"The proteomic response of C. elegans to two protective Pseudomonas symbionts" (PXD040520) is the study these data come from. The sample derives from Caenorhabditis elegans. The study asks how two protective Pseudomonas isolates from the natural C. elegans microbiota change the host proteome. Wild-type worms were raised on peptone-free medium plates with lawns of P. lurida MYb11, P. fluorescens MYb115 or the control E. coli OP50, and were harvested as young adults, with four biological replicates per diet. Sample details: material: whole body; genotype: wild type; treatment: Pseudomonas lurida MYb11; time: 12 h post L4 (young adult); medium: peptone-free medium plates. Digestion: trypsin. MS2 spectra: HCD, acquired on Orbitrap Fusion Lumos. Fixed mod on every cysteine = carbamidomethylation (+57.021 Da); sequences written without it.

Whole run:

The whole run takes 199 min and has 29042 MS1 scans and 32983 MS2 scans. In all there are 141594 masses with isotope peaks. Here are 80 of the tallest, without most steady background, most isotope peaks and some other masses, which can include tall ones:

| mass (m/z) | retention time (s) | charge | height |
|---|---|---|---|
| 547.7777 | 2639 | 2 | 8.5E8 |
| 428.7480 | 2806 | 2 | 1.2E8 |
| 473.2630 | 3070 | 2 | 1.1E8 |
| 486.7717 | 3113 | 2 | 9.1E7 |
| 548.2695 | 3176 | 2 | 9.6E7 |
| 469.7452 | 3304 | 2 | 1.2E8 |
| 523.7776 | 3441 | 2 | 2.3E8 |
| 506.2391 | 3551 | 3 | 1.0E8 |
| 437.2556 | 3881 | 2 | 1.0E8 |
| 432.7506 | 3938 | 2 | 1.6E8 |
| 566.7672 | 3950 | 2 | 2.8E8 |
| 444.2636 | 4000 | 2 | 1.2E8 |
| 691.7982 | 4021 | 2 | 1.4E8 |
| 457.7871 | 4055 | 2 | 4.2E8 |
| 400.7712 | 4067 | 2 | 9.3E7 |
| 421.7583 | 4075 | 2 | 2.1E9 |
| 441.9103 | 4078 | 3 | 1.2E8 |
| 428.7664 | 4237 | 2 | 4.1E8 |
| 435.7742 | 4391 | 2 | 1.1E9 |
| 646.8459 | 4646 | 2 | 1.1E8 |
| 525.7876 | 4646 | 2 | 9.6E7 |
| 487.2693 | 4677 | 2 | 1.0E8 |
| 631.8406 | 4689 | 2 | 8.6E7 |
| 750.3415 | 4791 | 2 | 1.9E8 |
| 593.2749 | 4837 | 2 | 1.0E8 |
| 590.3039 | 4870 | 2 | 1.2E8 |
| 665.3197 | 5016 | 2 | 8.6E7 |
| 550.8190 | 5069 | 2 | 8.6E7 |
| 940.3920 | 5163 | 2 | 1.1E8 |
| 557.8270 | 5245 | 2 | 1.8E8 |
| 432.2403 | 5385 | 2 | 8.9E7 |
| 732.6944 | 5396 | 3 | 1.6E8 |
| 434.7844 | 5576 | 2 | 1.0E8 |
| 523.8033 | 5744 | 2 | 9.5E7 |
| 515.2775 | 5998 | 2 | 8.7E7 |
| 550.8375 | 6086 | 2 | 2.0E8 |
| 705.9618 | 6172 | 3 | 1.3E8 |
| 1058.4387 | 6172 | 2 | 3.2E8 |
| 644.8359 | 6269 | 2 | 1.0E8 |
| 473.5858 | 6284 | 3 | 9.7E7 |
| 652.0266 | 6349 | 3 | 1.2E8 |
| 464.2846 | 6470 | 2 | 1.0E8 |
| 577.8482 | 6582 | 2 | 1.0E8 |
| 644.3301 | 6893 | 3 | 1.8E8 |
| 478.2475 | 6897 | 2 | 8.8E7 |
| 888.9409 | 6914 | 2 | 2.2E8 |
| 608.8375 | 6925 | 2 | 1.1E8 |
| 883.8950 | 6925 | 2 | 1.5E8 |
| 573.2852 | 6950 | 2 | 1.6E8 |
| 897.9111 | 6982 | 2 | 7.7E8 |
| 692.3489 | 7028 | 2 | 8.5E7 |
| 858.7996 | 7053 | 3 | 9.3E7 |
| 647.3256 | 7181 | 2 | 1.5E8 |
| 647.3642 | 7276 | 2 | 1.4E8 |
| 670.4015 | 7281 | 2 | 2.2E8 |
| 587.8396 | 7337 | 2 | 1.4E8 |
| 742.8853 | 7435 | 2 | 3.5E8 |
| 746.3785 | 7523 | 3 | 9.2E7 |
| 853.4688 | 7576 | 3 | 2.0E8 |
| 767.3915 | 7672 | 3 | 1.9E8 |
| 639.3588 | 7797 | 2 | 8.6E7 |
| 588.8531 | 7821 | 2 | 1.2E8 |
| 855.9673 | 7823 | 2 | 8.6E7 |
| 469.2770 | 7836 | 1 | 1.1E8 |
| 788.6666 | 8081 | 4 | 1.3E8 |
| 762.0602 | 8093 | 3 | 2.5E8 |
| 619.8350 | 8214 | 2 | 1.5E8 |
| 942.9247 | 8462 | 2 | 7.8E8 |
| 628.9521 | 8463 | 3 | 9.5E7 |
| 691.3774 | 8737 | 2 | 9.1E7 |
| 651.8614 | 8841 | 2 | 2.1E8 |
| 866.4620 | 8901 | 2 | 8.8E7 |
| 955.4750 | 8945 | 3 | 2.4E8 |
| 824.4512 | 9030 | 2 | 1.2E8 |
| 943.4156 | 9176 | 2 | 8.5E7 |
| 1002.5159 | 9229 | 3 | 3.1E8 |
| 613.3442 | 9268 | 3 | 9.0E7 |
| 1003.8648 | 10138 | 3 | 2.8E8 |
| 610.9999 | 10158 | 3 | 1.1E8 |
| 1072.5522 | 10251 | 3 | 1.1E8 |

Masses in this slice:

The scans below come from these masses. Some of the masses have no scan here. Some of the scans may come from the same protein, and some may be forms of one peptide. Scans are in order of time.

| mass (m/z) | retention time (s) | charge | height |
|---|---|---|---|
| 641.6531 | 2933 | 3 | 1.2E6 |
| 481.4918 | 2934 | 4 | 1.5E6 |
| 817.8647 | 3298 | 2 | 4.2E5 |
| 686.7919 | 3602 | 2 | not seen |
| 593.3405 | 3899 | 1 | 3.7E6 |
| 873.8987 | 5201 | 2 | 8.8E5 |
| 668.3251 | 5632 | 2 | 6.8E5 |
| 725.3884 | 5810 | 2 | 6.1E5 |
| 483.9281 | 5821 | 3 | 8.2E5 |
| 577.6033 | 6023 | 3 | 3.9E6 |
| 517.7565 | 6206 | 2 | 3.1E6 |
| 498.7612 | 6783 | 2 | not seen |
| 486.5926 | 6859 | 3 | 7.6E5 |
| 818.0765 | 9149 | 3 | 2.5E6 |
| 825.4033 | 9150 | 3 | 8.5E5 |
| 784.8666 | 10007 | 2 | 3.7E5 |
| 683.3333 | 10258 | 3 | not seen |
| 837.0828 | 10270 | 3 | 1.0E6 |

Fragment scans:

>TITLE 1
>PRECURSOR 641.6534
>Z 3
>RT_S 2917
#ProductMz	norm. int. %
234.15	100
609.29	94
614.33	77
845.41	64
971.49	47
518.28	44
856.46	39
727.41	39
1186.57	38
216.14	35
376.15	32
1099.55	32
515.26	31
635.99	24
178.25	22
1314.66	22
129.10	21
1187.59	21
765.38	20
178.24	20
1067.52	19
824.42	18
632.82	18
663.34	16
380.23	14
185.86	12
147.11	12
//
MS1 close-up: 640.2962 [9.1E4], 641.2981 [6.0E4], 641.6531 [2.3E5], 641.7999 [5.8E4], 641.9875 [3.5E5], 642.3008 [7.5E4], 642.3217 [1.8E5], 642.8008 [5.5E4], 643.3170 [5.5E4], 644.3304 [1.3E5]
Fragment matches: 234.15 = y2, 609.29 = y5, 614.33 = b5, 845.41 = b14++, 971.49 = b8, 856.46 = b7, 727.41 = b6, 1186.57 = b10, 216.14 = y2-H2O, 376.15 = internal PYD, 1099.55 = b9, 515.26 = b4, 635.99 = prec-NH3+++, 1314.66 = b11, 129.10 = y1-H2O, 1067.52 = y9, 824.42 = y7, 147.11 = y1
Peptide candidates:
  TREQVLEDQSKPYDSK | 0.99

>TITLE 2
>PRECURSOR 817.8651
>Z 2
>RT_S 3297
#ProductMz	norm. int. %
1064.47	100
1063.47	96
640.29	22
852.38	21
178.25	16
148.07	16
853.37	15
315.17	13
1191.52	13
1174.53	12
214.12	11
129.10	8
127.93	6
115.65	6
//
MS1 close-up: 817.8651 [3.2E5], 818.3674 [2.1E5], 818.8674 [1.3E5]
Fragment matches: 1064.47 = y9 13C, 1063.47 = y9, 640.29 = y5, 852.38 = y7, 315.17 = b3, 1191.52 = y10, 214.12 = b2
Peptide candidates:
  VNTEQPNPDYAACR | 0.90

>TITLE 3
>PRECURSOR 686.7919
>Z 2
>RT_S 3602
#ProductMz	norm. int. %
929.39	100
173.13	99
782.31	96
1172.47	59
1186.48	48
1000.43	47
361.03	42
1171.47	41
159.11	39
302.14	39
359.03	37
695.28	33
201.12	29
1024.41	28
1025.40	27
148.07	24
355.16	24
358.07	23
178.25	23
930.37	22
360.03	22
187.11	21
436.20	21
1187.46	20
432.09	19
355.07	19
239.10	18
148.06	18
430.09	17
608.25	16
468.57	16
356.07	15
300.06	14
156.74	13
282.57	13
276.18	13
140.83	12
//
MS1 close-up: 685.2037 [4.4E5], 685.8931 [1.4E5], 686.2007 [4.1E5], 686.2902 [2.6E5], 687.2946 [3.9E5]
Fragment matches: 929.39 = y8, 782.31 = y7, 1186.48 = y11, 1000.43 = y9, 159.11 = a2, 302.14 = b3, 695.28 = y6, 355.16 = b4-H2O, 187.11 = b2, 436.20 = y3, 608.25 = y5
Peptide candidates:
  SVDAAFSSGDCTR | 0.99

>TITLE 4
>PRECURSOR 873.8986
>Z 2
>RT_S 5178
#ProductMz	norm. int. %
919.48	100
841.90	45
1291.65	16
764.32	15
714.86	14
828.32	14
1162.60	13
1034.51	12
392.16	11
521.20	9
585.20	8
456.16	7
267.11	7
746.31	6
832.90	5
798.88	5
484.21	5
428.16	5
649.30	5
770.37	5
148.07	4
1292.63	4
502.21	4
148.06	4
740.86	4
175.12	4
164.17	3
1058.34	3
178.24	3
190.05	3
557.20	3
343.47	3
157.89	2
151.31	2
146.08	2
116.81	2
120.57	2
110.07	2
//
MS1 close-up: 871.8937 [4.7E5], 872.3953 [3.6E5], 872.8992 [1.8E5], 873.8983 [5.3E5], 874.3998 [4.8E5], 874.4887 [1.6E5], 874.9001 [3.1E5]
Fragment matches: 919.48 = y7, 841.90 = prec-CH4SO++, 1291.65 = y10, 764.32 = b6-CH4SO, 714.86 = y11++, 828.32 = b6, 1162.60 = y9, 1034.51 = y8, 392.16 = b3-CH4SO, 521.20 = b4-CH4SO, 585.20 = b4, 456.16 = b3, 267.11 = internal EH, 428.16 = a3, 649.30 = b5-CH4SO, 770.37 = y12-H2O++, 175.12 = y1, 190.05 = b1, 557.20 = a4, 110.07 = imm H
Peptide candidates:
  [Acetyl]-M[Oxidation]EHEKDPGWQYLR | 0.99

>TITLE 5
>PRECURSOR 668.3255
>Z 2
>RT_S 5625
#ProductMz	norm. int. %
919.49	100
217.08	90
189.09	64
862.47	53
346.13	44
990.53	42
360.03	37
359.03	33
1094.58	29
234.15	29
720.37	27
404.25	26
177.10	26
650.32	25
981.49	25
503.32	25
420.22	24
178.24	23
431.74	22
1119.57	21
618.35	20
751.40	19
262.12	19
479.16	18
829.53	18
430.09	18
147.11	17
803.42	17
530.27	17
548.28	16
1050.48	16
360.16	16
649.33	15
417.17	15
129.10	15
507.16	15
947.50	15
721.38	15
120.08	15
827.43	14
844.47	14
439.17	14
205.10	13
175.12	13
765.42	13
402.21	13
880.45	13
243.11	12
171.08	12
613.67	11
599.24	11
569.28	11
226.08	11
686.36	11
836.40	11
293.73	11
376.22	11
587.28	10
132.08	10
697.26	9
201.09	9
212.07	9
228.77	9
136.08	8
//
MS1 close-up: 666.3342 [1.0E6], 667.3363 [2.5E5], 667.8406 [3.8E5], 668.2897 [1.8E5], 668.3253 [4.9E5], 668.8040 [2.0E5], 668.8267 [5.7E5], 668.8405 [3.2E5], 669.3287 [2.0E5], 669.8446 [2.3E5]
Fragment matches: 919.49 = y9, 217.08 = b2, 189.09 = a2, 862.47 = y8, 346.13 = b3, 990.53 = y10, 234.15 = y2, 404.25 = y4, 503.32 = y5, 431.74 = y8++, 1119.57 = y11, 618.35 = y6, 147.11 = y1, 360.16 = internal PFD, 129.10 = y1-H2O, 120.08 = imm F, 844.47 = y8-H2O, 765.42 = y7, 201.09 = internal EA
Peptide candidates:
  SEEAGPFDVAVSK | 0.99

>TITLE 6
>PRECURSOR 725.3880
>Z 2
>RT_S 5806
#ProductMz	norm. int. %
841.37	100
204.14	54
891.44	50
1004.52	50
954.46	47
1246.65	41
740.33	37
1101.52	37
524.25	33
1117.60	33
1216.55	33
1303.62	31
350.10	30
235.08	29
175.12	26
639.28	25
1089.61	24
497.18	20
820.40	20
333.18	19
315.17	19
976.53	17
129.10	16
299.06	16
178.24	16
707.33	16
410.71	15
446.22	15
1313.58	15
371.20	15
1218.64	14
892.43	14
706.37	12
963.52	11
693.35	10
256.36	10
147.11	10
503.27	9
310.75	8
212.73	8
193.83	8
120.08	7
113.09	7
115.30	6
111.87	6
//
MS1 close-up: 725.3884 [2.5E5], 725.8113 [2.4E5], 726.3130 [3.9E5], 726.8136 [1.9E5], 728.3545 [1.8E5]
Fragment matches: 204.14 = y2, 891.44 = b8, 1004.52 = b9, 1246.65 = b11, 1117.60 = b10, 1089.61 = a10, 820.40 = b7, 333.18 = y3, 315.17 = y3-H2O, 976.53 = a9, 129.10 = y1-H2O, 410.71 = b7++, 446.22 = b8++, 371.20 = b3, 1218.64 = a11, 147.11 = y1
Peptide candidates:
  RVDTYANALLEGK | 0.99
Likely interfering peptide: M[Oxidation]SDFLTTDAYDR (2+), giving 175.12 = y1, 235.08 = b2, 350.10 = b3, 524.25 = y4, 639.28 = y5, 740.33 = y6, 841.37 = y7, 954.46 = y8, 1101.52 = y9, 1216.55 = y10

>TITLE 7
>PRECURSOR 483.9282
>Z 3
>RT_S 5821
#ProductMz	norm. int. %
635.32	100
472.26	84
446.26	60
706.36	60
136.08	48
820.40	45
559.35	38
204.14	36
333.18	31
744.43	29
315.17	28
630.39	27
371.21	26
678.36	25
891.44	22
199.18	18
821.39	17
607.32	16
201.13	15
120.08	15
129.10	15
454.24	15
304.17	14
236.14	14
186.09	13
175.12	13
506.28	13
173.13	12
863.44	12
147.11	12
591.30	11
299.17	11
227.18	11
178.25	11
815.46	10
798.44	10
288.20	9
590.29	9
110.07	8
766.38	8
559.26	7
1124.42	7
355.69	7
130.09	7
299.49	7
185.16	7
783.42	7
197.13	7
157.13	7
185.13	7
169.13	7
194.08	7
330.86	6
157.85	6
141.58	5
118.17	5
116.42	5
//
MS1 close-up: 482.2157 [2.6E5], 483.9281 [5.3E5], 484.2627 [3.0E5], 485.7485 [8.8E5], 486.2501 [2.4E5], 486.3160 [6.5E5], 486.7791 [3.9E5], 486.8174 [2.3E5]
The same neutral mass as scan 6, in a different charge state and at about the same time. Recurring here: scan 6's b3, b7, b8, y1, y2 and y3.
Fragment matches: 635.32 = b5, 472.26 = b4, 446.26 = y4, 706.36 = b6, 136.08 = imm Y, 820.40 = b7, 559.35 = y5, 204.14 = y2, 333.18 = y3, 744.43 = y7, 315.17 = y3-H2O, 630.39 = y6, 371.21 = b3, 678.36 = a6, 891.44 = b8, 199.18 = internal LL-CO, 607.32 = a5, 120.08 = b2-NH3++, 129.10 = y1-H2O, 454.24 = b4-H2O, 186.09 = internal AN, 863.44 = a8, 147.11 = y1, 299.17 = internal NAL, 227.18 = internal LL, 815.46 = y8, 798.44 = y8-NH3, 130.09 = y1-NH3, 157.13 = internal AL-CO, 185.13 = internal AL
Peptide candidates:
  RVDTYANALLEGK | 0.99

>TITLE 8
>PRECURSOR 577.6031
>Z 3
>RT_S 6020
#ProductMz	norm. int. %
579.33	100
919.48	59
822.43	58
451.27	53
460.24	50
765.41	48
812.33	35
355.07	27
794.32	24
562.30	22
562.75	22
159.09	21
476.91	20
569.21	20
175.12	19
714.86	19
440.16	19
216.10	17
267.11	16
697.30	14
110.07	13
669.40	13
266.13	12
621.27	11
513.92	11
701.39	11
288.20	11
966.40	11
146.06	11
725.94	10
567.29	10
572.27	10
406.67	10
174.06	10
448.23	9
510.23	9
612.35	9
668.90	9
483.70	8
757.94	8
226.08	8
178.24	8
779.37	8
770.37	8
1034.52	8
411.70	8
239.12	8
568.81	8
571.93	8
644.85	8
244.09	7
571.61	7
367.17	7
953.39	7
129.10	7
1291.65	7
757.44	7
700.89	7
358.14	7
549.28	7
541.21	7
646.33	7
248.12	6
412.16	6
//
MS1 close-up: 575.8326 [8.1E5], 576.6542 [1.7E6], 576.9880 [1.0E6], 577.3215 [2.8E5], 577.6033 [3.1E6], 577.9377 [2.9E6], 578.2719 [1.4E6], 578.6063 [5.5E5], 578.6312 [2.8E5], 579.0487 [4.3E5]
Against scan 4, this peptide measures about 16.00 Da lighter. The peaks in common include that scan's y1, y7, y8, y10 and y11++. Shifted by that mass: that scan's b1 to 174.06, b3 to 440.16, b4 to 569.21, b6 to 812.33.
Fragment matches: 579.33 = y4, 919.48 = y7, 822.43 = y6, 451.27 = y3, 460.24 = y7++, 765.41 = y5, 812.33 = b6, 794.32 = b6-H2O, 562.30 = y4-NH3, 159.09 = imm W, 476.91 = y11+++, 569.21 = b4, 175.12 = y1, 714.86 = y11++, 440.16 = b3, 267.11 = internal EH, 697.30 = b5, 110.07 = imm H, 288.20 = y2, 966.40 = b8, 146.06 = a1, 572.27 = prec-NH3+++ 13C, 406.67 = b6++, 174.06 = b1, 510.23 = internal HEKD, 483.70 = b8++, 779.37 = y12++, 770.37 = y12-H2O++, 1034.52 = y8, 239.12 = internal EH-CO, 571.93 = prec-NH3+++, 571.61 = prec-H2O+++, 1291.65 = y10, 541.21 = a4, 646.33 = y10++, 412.16 = a3
Peptide candidates:
  [Acetyl]-MEHEKDPGWQYLR | 0.99

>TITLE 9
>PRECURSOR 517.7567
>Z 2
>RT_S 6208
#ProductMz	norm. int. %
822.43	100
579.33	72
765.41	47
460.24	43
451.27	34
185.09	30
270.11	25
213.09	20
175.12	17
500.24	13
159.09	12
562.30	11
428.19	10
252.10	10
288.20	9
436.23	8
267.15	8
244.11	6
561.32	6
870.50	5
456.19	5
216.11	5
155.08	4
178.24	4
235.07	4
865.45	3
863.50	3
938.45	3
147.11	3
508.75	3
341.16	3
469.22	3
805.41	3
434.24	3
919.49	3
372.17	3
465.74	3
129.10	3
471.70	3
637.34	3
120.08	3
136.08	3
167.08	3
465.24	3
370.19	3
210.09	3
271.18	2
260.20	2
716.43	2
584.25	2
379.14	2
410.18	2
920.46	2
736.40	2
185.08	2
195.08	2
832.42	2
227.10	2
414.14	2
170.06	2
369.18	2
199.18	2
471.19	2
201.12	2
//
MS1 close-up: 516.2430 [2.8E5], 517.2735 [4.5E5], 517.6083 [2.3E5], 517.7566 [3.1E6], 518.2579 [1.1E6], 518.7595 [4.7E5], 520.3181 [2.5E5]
Against scan 8, the neutral mass is about 696.29 Da lighter. Shared peaks include scan 8's y1, y2, y3, y4, y5, y6, y7 and y7++. Moved by the same mass: scan 8's b8 to 270.11 (b3 here).
Fragment matches: 822.43 = y6, 579.33 = y4, 765.41 = y5, 460.24 = y7++, 451.27 = y3, 185.09 = a2, 270.11 = b3, 213.09 = b2, 175.12 = y1, 159.09 = imm W, 562.30 = y4-NH3, 428.19 = a4, 252.10 = b3-H2O, 288.20 = y2, 244.11 = internal GW, 561.32 = y4-H2O, 456.19 = b4, 216.11 = internal GW-CO, 155.08 = internal PG, 341.16 = internal PGW, 469.22 = internal PGWQ, 805.41 = y6-NH3, 434.24 = y3-NH3, 919.49 = y7, 372.17 = internal GWQ, 136.08 = imm Y, 271.18 = y2-NH3, 584.25 = b5, 195.08 = b2-H2O
Peptide candidates:
  DPGWQYLR | 0.99

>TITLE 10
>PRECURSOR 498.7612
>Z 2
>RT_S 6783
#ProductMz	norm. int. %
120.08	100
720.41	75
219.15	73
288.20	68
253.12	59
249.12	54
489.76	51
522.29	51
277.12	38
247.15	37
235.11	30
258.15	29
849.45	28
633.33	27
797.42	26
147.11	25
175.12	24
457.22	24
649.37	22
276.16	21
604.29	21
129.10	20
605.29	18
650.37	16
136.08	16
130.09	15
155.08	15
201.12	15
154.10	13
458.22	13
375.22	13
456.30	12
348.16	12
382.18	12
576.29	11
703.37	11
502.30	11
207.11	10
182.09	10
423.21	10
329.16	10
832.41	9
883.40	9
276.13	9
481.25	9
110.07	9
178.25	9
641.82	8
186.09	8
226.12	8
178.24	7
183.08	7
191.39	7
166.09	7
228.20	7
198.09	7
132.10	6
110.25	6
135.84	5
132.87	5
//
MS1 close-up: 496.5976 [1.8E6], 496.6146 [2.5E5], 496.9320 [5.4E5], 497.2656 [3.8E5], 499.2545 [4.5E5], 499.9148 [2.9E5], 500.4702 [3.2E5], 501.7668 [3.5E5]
Fragment matches: 120.08 = imm F, 720.41 = y6, 288.20 = y2, 249.12 = a2, 489.76 = prec-H2O++, 277.12 = b2, 849.45 = y7, 175.12 = y1, 649.37 = y5, 348.16 = b3, 576.29 = b5-H2O, 502.30 = y4
Peptide candidates:
  FEAFVDIR | 0.99

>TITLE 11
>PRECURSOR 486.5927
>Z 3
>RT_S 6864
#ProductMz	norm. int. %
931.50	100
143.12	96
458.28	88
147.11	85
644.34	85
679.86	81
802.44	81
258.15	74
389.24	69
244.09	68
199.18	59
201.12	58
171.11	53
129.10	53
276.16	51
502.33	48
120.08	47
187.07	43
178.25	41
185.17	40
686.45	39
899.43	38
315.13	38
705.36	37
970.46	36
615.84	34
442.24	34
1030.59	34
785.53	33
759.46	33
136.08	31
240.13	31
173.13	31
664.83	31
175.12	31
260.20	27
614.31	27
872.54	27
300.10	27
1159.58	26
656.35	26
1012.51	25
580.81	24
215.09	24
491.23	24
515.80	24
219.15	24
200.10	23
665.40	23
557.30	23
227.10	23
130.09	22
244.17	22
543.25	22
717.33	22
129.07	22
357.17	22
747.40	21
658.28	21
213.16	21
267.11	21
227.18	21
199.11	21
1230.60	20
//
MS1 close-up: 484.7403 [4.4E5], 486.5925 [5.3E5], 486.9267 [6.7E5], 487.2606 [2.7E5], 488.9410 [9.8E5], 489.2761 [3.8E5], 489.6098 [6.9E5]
Fragment matches: 931.50 = y7, 143.12 = a2, 147.11 = y1, 644.34 = y11++, 679.86 = y12++, 802.44 = y6, 258.15 = y2-H2O, 389.24 = y3, 244.09 = internal GAD, 171.11 = b2, 129.10 = y1-H2O, 276.16 = y2, 502.33 = y4, 315.13 = internal AGAD, 136.08 = imm Y, 200.10 = internal AGA, 665.40 = y5, 130.09 = y1-NH3
Peptide candidates:
  VAGADIEHYLLEK | 0.99

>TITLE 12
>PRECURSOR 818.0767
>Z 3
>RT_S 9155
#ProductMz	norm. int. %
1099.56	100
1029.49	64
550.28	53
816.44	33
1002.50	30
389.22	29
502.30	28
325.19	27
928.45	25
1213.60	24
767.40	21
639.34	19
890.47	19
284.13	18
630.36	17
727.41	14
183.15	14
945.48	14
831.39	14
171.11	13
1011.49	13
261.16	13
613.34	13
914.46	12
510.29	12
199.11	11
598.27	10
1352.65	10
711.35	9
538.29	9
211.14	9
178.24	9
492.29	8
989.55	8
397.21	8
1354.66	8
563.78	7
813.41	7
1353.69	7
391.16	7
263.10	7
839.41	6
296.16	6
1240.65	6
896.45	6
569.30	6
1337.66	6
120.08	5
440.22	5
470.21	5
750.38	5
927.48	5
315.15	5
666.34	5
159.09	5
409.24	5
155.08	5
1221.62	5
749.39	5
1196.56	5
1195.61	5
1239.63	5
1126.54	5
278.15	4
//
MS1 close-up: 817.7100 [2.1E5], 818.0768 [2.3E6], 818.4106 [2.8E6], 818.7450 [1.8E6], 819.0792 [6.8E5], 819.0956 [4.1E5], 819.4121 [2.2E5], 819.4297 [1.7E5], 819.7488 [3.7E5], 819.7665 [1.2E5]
Fragment matches: 1099.56 = y11, 1029.49 = b9, 550.28 = y11++, 816.44 = y8, 1002.50 = y10, 389.22 = y5, 502.30 = y6, 325.19 = internal PLN, 928.45 = y9-NH3, 1213.60 = y12, 767.40 = b7, 639.34 = b6, 284.13 = internal PGE, 630.36 = y7, 183.15 = internal PL-CO, 945.48 = y9, 171.11 = a2, 1011.49 = b9-H2O, 261.16 = y3, 613.34 = y7-NH3, 914.46 = b8, 510.29 = b5, 199.11 = b2, 598.27 = internal PGEWQ, 711.35 = internal PGEWQL, 538.29 = internal PPTLE, 211.14 = internal PL, 492.29 = b5-H2O, 397.21 = b4, 1353.69 = b12, 391.16 = internal QFD, 263.10 = internal FD, 296.16 = b3, 896.45 = b8-H2O, 569.30 = internal PTLEQ, 120.08 = imm F, 440.22 = internal DPLN, 470.21 = internal PGEW, 927.48 = y9-H2O, 315.15 = internal WQ, 159.09 = imm W, 409.24 = internal PPTL, 155.08 = internal PG, 1221.62 = b11-H2O, 749.39 = b7-H2O, 1196.56 = y12-NH3, 1239.63 = b11, 1126.54 = b10, 278.15 = b3-H2O
Peptide candidates:
  TPPTLEQFDPLNPGEWQLGAGGK | 0.99

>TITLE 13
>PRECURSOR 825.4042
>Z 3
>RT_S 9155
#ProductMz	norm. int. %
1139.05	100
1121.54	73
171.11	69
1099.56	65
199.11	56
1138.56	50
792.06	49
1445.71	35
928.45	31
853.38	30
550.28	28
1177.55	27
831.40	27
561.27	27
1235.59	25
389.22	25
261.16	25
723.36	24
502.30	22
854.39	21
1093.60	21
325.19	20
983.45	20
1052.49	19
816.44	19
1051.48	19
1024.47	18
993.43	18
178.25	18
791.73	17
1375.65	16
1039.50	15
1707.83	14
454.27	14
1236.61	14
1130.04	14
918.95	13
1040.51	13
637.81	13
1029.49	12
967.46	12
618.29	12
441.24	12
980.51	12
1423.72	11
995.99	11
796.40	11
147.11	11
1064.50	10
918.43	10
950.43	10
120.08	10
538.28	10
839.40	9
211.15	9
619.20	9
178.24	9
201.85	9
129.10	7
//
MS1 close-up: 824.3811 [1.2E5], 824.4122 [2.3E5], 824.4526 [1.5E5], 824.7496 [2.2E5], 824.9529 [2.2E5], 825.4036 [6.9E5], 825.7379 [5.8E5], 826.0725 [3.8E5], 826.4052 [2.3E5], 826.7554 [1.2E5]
Compared with scan 12, this peptide measures about 21.98 Da heavier. Shared peaks include scan 12's b2, b9, y3, y5, y6 and y8. Moved by the same mass, divided by the ion's charge: that scan's y9 to 967.46, y10 to 1024.47, y11 to 1121.54, y11++ to 561.27, y12 to 1235.59.
Fragment matches: 1139.05 = y21++ 13C, 1121.54 = y11, 171.11 = a2, 199.11 = b2, 1138.56 = y21++, 1445.71 = y14, 561.27 = y11++, 1235.59 = y12, 389.22 = y5, 261.16 = y3, 723.36 = y14++, 502.30 = y6, 325.19 = internal PLN, 816.44 = y8, 1024.47 = y10, 791.73 = y22+++, 1039.50 = y19++, 1707.83 = y16, 1130.04 = y21-NH3++, 1029.49 = b9, 967.46 = y9, 618.29 = y12++, 441.24 = internal PTLE, 147.11 = y1, 918.43 = y17++, 950.43 = y9-NH3, 120.08 = imm F, 538.28 = internal PPTLE, 211.15 = internal PL, 129.10 = y1-H2O
Peptide candidates:
  TPPTLEQFDPLNPGEWQLGAGGK with a sodium ion in place of a proton (+21.982 Da); the site is not settled | 0.90

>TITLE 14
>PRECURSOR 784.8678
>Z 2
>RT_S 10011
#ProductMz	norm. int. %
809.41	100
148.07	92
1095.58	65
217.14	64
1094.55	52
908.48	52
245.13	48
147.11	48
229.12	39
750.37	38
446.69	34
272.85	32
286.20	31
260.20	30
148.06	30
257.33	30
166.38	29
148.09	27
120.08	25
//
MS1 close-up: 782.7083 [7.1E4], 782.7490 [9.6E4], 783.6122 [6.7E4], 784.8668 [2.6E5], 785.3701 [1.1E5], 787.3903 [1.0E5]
Fragment matches: 809.41 = y7, 1094.55 = y9, 908.48 = y8, 147.11 = y1, 260.20 = y2, 120.08 = imm F
Peptide candidates:
  DDPFWVAFEDSLK | 0.90

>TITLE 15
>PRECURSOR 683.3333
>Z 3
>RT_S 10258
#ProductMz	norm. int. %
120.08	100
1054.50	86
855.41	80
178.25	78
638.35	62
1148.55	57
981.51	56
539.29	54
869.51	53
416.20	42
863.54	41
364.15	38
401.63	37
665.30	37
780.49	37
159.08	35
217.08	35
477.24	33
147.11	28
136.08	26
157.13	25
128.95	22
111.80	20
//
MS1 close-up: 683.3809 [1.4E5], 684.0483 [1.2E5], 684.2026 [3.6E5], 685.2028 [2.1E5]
Fragment matches: 120.08 = imm F, 638.35 = y6, 981.51 = y9, 539.29 = y5, 364.15 = b3, 217.08 = b2, 477.24 = b4, 147.11 = y1
Peptide candidates:
  TDFLSEQFVDDIVSSFAK | 0.90

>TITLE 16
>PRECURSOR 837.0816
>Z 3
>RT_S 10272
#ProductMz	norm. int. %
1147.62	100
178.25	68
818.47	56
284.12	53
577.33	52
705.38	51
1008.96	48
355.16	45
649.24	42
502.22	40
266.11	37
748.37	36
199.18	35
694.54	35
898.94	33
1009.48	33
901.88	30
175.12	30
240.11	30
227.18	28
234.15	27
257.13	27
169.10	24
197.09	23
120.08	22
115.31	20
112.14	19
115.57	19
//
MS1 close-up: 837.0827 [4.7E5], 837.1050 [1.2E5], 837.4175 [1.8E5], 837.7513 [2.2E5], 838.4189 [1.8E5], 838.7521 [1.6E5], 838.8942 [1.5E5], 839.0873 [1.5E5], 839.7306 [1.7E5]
Fragment matches: 1147.62 = y10, 818.47 = y7, 284.12 = b3-H2O, 577.33 = y5, 705.38 = y6, 355.16 = b4-H2O, 649.24 = b6, 502.22 = b5, 199.18 = internal II-CO, 227.18 = internal II, 234.15 = y2, 257.13 = internal QQ, 197.09 = b2-H2O
Peptide candidates:
  [Acetyl]-ATSAEM[Oxidation]SGTVQQIESIIQTIESK | 0.90

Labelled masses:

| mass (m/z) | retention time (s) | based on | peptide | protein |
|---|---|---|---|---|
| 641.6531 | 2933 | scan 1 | TREQVLEDQSKPYDSK | unc-54 |
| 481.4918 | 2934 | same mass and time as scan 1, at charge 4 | TREQVLEDQSKPYDSK | unc-54 |
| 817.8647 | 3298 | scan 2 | VNTEQPNPDYAACR | C10C5.3 |
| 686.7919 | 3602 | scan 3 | SVDAAFSSGDCTR | C14H10.3 |
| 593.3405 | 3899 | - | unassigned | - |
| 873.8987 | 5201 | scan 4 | [Acetyl]-M[Oxidation]EHEKDPGWQYLR | unc-54 |
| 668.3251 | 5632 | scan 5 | SEEAGPFDVAVSK | kdp-1 |
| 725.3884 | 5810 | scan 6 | RVDTYANALLEGK | kdp-1 |
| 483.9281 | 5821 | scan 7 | RVDTYANALLEGK | kdp-1 |
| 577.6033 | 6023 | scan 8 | [Acetyl]-MEHEKDPGWQYLR | unc-54 |
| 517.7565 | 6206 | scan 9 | DPGWQYLR | unc-54 |
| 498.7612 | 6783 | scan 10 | FEAFVDIR | C10C5.3 |
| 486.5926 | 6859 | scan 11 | VAGADIEHYLLEK | a variant or close relative of unc-54 |
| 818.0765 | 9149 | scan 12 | TPPTLEQFDPLNPGEWQLGAGGK | kdp-1 |
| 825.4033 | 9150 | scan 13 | TPPTLEQFDPLNPGEWQLGAGGK + a sodium ion in place of a proton (+21.982 Da) (site open) | kdp-1 |
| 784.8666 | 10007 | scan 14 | DDPFWVAFEDSLK | C10C5.3 |
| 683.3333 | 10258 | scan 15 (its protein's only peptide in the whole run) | TDFLSEQFVDDIVSSFAK | ppfr-1 (rests on one peptide) |
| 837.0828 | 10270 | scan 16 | [Acetyl]-ATSAEM[Oxidation]SGTVQQIESIIQTIESK | C14H10.3 |

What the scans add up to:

- Scans 1, 4, 8, 9 and 11: 4 peptides of Myosin-4 (unc-54, P02566) or of its close relatives.
- Scans 2, 10 and 14: 3 peptides of N-acyl-aliphatic-L-amino acid amidohydrolase (C10C5.3, Q17898). These scans cover residues 17-30, 265-272 and 316-328 of its 399 residues.
- Scans 3 and 16: 2 peptides of Pyridoxal-dependent decarboxylase domain-containing protein 1 (C14H10.3, B1Q254). These scans cover residues 2-24 and 620-632 of its 802 residues.
- Scans 5, 6, 7, 12 and 13: 3 peptides of KASH (Klarsicht/ANC-1/Syne Homology) Domain Protein (kdp-1, Q95PZ1). These scans cover residues 31-53, 82-94 and 96-108 of its 145 residues.